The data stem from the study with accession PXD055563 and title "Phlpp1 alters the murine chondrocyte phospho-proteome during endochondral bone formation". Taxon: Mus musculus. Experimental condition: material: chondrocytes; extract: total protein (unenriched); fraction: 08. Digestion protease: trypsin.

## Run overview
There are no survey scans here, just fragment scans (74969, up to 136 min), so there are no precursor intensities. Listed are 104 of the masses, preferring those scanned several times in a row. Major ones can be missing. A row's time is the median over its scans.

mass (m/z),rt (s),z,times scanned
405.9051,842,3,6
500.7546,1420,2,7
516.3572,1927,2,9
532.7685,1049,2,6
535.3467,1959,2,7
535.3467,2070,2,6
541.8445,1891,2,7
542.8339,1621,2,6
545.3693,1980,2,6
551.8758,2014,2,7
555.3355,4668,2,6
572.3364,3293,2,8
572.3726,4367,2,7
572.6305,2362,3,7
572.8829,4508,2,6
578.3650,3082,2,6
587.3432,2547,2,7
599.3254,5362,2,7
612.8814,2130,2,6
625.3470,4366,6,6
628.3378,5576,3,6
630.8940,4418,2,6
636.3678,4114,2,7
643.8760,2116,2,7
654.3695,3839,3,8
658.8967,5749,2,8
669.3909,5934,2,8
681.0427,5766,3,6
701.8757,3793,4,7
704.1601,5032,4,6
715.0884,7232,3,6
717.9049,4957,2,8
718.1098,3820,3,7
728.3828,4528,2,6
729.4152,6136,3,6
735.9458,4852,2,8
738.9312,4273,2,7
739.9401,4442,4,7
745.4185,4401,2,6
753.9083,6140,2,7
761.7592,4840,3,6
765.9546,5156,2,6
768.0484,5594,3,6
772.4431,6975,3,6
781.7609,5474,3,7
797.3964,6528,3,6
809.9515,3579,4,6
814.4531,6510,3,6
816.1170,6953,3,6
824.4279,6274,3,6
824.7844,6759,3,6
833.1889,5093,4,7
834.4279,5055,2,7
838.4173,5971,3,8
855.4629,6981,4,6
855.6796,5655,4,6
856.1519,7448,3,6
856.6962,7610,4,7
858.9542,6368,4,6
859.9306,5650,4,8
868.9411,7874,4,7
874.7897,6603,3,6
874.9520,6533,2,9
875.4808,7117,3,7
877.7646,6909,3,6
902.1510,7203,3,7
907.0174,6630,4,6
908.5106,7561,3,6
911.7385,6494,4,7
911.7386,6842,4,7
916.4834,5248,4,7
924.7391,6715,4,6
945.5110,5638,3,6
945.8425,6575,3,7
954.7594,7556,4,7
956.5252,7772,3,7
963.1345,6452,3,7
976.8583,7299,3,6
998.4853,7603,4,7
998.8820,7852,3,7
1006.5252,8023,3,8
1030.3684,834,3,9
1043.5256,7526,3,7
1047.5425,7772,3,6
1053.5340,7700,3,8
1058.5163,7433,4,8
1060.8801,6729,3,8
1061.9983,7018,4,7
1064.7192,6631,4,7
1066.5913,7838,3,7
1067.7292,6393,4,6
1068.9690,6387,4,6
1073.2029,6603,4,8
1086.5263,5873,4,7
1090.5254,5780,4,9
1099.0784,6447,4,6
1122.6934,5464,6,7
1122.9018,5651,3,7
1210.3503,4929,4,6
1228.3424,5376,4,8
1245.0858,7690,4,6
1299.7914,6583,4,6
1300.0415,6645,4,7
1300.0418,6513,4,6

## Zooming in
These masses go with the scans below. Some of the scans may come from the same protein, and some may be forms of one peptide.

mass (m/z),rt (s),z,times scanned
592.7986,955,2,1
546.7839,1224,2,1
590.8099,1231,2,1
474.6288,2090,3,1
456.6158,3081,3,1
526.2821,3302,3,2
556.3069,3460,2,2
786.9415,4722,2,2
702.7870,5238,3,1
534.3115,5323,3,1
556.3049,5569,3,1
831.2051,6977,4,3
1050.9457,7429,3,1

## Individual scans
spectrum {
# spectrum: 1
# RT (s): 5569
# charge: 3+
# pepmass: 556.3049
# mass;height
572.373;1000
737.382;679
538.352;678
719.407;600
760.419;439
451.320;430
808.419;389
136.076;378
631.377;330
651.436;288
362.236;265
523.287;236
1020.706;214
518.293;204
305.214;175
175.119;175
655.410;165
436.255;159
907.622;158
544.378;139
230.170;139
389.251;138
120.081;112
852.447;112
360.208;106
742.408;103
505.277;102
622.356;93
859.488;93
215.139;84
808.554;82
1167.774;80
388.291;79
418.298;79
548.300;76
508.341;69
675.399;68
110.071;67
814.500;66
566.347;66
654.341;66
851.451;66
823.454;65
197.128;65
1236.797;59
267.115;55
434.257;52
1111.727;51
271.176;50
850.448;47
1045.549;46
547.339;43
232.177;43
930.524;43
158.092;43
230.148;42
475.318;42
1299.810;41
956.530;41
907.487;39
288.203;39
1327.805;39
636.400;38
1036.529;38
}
Ions assigned: 175.12: y_1; 288.20: y_2; 389.25: y_3; 518.29: y_4; 631.38: y_5; 760.42: y_6; 859.49: y_7; 930.52: y_8; 1045.55: y_9; 436.26: b_1; 523.29: b_2; 622.36: b_3; 737.38: b_4; 808.42: b_5; 907.49: b_6; 1036.53: b_7; 158.09: y_1-NH3; 271.18: y_2-NH3; 742.41: y_6-H2O; 505.28: b_2-H2O; 305.21: whole tag
Leading candidate: (+304.21)-MSVDAVEIETLR
Probability: 99%

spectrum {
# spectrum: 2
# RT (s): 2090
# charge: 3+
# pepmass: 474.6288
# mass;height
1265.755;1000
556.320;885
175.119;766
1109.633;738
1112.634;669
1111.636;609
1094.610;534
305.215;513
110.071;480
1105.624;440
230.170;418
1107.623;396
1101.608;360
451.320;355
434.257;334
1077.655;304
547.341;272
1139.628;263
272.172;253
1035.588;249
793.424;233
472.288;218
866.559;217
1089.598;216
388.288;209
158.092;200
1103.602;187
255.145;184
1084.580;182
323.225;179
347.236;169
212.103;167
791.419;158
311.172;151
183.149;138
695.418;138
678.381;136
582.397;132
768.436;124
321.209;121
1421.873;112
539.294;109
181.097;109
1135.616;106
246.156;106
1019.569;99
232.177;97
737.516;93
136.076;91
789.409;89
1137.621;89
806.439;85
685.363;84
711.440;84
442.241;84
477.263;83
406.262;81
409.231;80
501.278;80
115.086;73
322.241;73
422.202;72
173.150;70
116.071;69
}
Ions assigned: 175.12: y_1; 246.16: y_2; 556.32: y_5; 685.36: y_6; 737.52: b_1; 866.56: b_2; 1077.66: b_4; 158.09: y_1-NH3; 442.24: y_4-NH3; 539.29: y_5-NH3; 711.44: p++; 1421.87: p; 305.22: whole tag
Leading candidate: (+304.21)-K(+304.21)EPNVAR
Probability: 95%

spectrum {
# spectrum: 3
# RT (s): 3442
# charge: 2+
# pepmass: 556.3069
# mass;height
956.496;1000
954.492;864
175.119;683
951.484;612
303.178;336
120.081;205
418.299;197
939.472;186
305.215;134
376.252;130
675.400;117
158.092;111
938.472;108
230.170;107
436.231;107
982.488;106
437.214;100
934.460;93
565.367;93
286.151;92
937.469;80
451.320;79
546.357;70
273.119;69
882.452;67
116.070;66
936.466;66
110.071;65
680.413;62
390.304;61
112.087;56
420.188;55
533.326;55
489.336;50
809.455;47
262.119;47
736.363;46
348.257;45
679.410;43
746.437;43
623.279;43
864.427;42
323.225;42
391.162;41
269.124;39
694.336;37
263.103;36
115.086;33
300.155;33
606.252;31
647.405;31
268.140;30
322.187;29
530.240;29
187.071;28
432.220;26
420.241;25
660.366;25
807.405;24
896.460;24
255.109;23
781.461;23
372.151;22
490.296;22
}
Ions assigned: 175.12: y_1; 437.21: y_3; 623.28: y_5; 736.36: y_6; 376.25: b_1; 489.34: b_2; 546.36: b_3; 675.40: b_4; 158.09: y_1-NH3; 273.12: y_2-NH3; 420.19: y_3-NH3; 606.25: y_5-NH3; 348.26: a_1; 647.41: a_4; 300.16: internal IGE; 112.09: Imm-R-NH3; 120.08: Imm-F; 305.22: whole tag
Leading candidate: (+304.21)-AIGEFDR
Probability: 95%

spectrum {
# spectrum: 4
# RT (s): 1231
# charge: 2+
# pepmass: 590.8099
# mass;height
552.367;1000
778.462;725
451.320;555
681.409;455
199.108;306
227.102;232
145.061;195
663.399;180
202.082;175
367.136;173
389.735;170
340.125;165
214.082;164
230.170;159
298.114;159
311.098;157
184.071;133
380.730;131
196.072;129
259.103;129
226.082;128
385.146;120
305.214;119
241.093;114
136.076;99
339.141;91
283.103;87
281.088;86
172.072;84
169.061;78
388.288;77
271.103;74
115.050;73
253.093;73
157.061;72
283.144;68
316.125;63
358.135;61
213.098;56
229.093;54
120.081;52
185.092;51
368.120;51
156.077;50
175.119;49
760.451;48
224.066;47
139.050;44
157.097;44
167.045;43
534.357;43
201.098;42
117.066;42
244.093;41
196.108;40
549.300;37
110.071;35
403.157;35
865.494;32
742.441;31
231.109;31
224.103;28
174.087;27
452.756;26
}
Ions assigned: 451.32: y_1; 552.37: y_2; 681.41: y_3; 778.46: y_4; 865.49: y_5; 145.06: b_2; 202.08: b_3; 259.10: b_4; 316.13: b_5; 403.16: b_6; 534.36: y_2-H2O; 663.40: y_3-H2O; 760.45: y_4-H2O; 452.76: y_6-H2O++; 184.07: b_3-H2O; 241.09: b_4-H2O; 298.11: b_5-H2O; 385.15: b_6-H2O; 117.07: a_2; 174.09: a_3; 231.11: a_4; 115.05: internal GG; 157.10: internal SP-CO; 172.07: internal GGG; 185.09: internal SP; 199.11: internal PE-CO; 227.10: internal PE; 229.09: internal GGGG; 305.21: whole tag
Leading candidate: SGGGGSPETK(+304.21)
Probability: 99%

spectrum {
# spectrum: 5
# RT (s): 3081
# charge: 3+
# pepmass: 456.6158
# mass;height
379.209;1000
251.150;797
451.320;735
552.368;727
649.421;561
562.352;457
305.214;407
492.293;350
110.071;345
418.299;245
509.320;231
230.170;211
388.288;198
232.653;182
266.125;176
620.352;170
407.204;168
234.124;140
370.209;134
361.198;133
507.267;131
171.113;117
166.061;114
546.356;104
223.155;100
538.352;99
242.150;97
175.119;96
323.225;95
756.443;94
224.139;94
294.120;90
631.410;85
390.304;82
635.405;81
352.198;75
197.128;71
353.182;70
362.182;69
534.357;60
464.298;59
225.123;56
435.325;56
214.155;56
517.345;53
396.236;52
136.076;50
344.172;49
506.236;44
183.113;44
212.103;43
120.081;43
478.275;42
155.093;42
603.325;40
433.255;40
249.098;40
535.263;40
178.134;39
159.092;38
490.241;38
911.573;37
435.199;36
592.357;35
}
Ions assigned: 451.32: y_1; 552.37: y_2; 649.42: y_3; 251.15: b_2; 379.21: b_3; 492.29: b_4; 620.35: b_5; 534.36: y_2-H2O; 631.41: y_3-H2O; 361.20: b_3-H2O; 362.18: b_3-NH3; 603.33: b_5-NH3; 223.16: a_2; 464.30: a_4; 592.36: a_5; 197.13: internal VP; 214.16: internal QL-CO; 242.15: internal QL; 266.13: internal HQ; 370.21: internal QLQ; 507.27: internal HQLQ; 110.07: Imm-H; 305.21: whole tag
Leading candidate: LHQLQVPTK(+304.21)
Probability: 99%

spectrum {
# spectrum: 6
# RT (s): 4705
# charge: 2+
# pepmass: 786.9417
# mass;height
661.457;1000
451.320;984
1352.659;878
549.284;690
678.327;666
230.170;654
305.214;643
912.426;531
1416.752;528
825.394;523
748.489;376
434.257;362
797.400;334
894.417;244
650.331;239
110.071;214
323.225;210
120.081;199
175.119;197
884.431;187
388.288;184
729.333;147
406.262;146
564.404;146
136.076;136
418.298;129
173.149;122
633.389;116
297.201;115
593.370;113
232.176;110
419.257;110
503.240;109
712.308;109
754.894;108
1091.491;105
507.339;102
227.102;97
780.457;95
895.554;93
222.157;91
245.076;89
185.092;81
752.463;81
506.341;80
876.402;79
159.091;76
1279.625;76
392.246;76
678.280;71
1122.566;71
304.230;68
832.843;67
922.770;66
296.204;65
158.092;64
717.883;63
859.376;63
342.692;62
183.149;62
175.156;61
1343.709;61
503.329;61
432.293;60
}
Ions assigned: 451.32: y_1; 564.40: y_2; 661.46: y_3; 748.49: y_4; 895.55: y_5; 434.26: b_1; 549.28: b_2; 678.33: b_3; 825.39: b_4; 912.43: b_5; 1122.57: b_7; 894.42: b_5-H2O; 406.26: a_1; 650.33: a_3; 797.40: a_4; 884.43: a_5; 185.09: internal SP; 245.08: internal DE; 120.08: Imm-F; 305.21: whole tag
Leading candidate: (+304.21)-EDEFSPLK(+304.21)
Probability: 99%

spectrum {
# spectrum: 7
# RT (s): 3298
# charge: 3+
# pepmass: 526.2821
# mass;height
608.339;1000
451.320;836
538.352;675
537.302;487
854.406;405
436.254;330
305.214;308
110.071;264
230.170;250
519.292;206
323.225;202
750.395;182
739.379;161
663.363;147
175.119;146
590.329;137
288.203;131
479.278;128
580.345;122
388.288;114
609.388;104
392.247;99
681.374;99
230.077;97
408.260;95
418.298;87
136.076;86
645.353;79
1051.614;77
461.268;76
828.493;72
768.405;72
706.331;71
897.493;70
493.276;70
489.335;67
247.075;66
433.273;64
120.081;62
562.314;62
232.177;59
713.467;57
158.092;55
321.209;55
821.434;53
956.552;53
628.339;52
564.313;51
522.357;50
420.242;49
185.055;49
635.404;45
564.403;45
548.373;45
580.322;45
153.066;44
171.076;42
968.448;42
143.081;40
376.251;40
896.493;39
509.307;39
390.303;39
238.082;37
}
Ions assigned: 451.32: y_1; 538.35: y_2; 609.39: y_3; 436.25: b_1; 537.30: b_2; 608.34: b_3; 739.38: b_4; 854.41: b_5; 968.45: b_6; 821.43: y_5-NH3; 519.29: b_2-H2O; 590.33: b_3-H2O; 408.26: a_1; 509.31: a_2; 580.35: a_3; 230.08: internal DN; 247.08: internal MD; 305.21: whole tag
Leading candidate: (+304.21)-MTAMDNASK(+304.21)
Probability: 99%

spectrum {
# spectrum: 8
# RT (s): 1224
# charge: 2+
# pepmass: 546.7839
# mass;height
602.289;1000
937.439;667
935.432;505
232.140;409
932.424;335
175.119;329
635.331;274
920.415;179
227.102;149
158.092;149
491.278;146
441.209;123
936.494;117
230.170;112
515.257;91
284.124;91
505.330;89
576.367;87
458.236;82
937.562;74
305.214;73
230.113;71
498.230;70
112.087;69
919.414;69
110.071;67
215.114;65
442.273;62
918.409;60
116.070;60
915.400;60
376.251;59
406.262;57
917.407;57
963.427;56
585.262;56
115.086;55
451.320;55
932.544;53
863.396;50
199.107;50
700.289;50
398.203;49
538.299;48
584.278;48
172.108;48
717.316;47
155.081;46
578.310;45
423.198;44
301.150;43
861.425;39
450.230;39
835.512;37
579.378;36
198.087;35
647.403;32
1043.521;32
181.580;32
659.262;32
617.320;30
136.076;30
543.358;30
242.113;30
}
Ions assigned: 175.12: y_1; 232.14: y_2; 458.24: y_4; 515.26: y_5; 602.29: y_6; 717.32: y_7; 376.25: b_1; 491.28: b_2; 578.31: b_3; 635.33: b_4; 861.43: b_6; 158.09: y_1-NH3; 215.11: y_2-NH3; 441.21: y_4-NH3; 498.23: y_5-NH3; 584.28: y_6-H2O; 585.26: y_6-NH3; 700.29: y_7-NH3; 617.32: b_4-H2O; 155.08: internal GP; 199.11: internal PE-CO; 227.10: internal PE; 242.11: internal SGP; 284.12: internal GPE; 112.09: Imm-R-NH3; 305.21: whole tag
Leading candidate: (+304.21)-ADSGPEGR
Probability: 99%

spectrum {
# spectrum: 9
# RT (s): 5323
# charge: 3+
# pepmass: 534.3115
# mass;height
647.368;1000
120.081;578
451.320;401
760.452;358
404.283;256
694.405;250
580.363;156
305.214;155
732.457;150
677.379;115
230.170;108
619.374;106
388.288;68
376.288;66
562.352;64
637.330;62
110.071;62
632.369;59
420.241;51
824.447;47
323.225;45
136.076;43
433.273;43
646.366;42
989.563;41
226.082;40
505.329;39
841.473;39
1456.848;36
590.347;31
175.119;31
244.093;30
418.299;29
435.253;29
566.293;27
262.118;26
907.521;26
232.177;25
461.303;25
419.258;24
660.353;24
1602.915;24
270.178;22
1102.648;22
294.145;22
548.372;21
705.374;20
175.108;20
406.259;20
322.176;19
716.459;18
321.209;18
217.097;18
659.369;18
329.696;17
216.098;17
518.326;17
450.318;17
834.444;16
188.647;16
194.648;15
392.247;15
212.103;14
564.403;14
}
Ions assigned: 451.32: y_1; 580.36: y_2; 694.41: y_3; 841.47: y_4; 404.28: b_1; 647.37: b_3; 760.45: b_4; 907.52: b_5; 562.35: y_2-H2O; 677.38: y_3-NH3; 824.45: y_4-NH3; 376.29: a_1; 505.33: a_2; 619.37: a_3; 732.46: a_4; 216.10: internal EN-CO; 226.08: internal EN-H2O; 244.09: internal EN; 262.12: internal FN; 120.08: Imm-F; 305.21: whole tag
Leading candidate: (+304.21)-VENLFNEK(+304.21)
Probability: 98%

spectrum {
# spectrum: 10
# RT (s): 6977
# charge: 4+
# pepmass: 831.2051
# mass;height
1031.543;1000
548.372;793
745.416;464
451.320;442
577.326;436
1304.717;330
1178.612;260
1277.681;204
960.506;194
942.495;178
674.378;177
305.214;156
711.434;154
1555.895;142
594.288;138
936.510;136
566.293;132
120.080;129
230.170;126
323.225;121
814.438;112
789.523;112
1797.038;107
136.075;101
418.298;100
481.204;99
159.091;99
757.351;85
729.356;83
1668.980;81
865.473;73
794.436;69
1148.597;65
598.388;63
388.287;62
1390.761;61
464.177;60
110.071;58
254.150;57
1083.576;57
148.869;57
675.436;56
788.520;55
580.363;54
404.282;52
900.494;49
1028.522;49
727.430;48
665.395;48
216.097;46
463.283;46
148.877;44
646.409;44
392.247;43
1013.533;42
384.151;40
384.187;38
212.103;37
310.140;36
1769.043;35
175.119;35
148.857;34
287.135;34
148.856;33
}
Ions assigned: 451.32: y_1; 548.37: y_2; 711.43: y_3; 1304.72: y_9; 392.25: b_1; 463.28: b_2; 577.33: b_3; 674.38: b_4; 745.42: b_5; 960.51: b_7; 1031.54: b_8; 1178.61: b_9; 1277.68: b_10; 1390.76: b_11; 814.44: b_6-H2O; 942.50: b_7-H2O; 1013.53: b_8-H2O; 212.10: internal NP; 216.10: internal SQ; 287.14: internal ASQ; 310.14: internal PPD; 384.15: internal PDGN; 384.19: internal PASQ; 481.20: internal PPDGN; 594.29: internal PPDGNL; 120.08: Imm-F; 136.08: Imm-Y; 305.21: whole tag
Leading candidate: (+304.21)-SANPASQAFVLVDASAALPPDGNLYPK(+304.21)
Probability: 99%

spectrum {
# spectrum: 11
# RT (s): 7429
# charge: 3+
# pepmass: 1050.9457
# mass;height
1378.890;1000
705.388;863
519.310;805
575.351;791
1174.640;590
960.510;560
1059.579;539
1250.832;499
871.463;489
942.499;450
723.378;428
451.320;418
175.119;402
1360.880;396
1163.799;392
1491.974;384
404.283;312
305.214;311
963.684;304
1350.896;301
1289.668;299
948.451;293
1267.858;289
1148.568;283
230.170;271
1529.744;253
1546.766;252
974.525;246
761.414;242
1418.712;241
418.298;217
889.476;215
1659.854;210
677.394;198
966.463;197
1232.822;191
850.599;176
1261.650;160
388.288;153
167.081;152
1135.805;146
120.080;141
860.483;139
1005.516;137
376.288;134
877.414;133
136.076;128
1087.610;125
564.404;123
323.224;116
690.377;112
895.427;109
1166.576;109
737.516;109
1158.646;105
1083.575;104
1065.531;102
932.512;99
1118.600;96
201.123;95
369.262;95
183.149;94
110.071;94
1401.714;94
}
Ions assigned: 175.12: y_1; 575.35: y_5; 690.38: y_6; 761.41: y_7; 860.48: y_8; 974.53: y_9; 1087.61: y_10; 1174.64: y_11; 1289.67: y_12; 1418.71: y_13; 1546.77: y_14; 1659.85: y_15; 737.52: b_1; 369.26: b_1++; 850.60: b_2; 963.68: b_3; 1163.80: b_5; 1250.83: b_6; 1378.89: b_7; 1491.97: b_8; 1529.74: y_14-NH3; 1232.82: b_6-H2O; 1360.88: b_7-H2O; 1135.81: a_5; 1350.90: a_7; 201.12: internal IS; 305.21: whole tag
Leading candidate: (+304.21)-K(+304.21)IISLSQLLQEDSLNVADLSSLR
Probability: 99%

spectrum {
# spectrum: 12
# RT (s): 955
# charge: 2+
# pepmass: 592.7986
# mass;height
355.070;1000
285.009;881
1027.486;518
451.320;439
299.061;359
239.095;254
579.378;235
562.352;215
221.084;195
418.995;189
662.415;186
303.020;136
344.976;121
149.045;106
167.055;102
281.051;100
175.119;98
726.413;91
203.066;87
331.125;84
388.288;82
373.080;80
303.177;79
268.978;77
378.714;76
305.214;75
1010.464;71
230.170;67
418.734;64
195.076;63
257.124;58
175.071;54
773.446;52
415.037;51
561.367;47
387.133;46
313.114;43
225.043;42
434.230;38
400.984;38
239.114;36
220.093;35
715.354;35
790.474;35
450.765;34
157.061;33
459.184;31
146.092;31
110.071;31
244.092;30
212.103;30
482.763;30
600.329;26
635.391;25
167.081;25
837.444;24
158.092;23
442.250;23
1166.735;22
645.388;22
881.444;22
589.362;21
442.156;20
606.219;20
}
Ions assigned: 451.32: y_1; 579.38: y_2; 726.41: y_3; 203.07: b_2; 331.13: b_3; 459.18: b_4; 606.22: b_5; 561.37: y_2-H2O; 562.35: y_2-NH3; 662.42: y_3-CH4SO; 790.47: y_4-CH4SO; 837.44: y_4-NH3; 313.11: b_3-H2O; 442.16: b_4-NH3; 175.07: a_2; 305.21: whole tag
Leading candidate: SDQQM(+15.99)QK(+304.21)
Probability: 99%

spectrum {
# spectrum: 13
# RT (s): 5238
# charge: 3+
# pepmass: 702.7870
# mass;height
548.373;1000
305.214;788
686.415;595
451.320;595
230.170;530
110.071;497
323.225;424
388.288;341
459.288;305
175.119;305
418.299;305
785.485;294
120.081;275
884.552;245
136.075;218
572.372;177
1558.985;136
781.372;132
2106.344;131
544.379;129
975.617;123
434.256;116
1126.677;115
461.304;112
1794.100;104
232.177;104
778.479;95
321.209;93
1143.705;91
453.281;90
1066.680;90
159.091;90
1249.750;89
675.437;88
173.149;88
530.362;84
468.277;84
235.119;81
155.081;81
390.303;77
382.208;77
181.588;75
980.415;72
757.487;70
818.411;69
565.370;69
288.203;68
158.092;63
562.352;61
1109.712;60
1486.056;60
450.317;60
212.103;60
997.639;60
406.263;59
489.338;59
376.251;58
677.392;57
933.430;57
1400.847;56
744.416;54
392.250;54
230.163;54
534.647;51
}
Ions assigned: 451.32: y_1; 548.37: y_2; 1109.71: y_4; 459.29: b_2; 572.37: b_3; 686.42: b_4; 785.49: b_5; 884.55: b_6; 997.64: b_7; 1126.68: b_8; 1558.99: b_9; 530.36: y_2-H2O; 544.38: a_3; 757.49: a_5; 2106.34: p; 675.44: internal LEK(+304.21); 305.21: whole tag
Leading candidate: (+304.21)-PGLNVVLEK(+304.21)PK(+304.21)
Probability: 99%

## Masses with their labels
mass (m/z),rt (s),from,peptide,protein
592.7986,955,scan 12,SDQQM(+15.99)QK(+304.21),Ebna1bp2
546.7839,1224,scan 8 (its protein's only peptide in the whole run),(+304.21)-ADSGPEGR,Ahdc1 (rests on one peptide)
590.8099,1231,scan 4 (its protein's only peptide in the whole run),SGGGGSPETK(+304.21),Xylt1 (rests on one peptide)
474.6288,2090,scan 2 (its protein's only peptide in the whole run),(+304.21)-K(+304.21)EPNVAR,Smpd1 (rests on one peptide)
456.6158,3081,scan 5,LHQLQVPTK(+304.21),Ebna1bp2
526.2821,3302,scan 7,(+304.21)-MTAMDNASK(+304.21),Atp5f1c
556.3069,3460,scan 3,(+304.21)-AIGEFDR,Uap1
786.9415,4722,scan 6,(+304.21)-EDEFSPLK(+304.21),Uap1
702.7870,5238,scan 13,(+304.21)-PGLNVVLEK(+304.21)PK(+304.21),Ebna1bp2
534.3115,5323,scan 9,(+304.21)-VENLFNEK(+304.21),Gtf2i
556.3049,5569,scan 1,(+304.21)-MSVDAVEIETLR,Gtf2i
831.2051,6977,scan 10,(+304.21)-SANPASQAFVLVDASAALPPDGNLYPK(+304.21),Sdcbp
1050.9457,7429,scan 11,(+304.21)-K(+304.21)IISLSQLLQEDSLNVADLSSLR,Psme2

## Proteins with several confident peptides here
- Scans 1 and 9: 2 peptides of General transcription factor II-I (Gtf2i, Q9ESZ8). These scans cover residues 102-113 and 737-744 of its 998 residues.
- Scans 3 and 6: 2 peptides of UDP-N-acetylhexosamine pyrophosphorylase (Uap1, Q91YN5). These scans cover residues 52-58 and 400-407 of its 522 residues.
- Scans 5, 12 and 13: 3 peptides of Probable rRNA-processing protein EBP2 (Ebna1bp2, Q9D903). These scans cover residues 34-44, 123-131 and 143-149 of its 306 residues.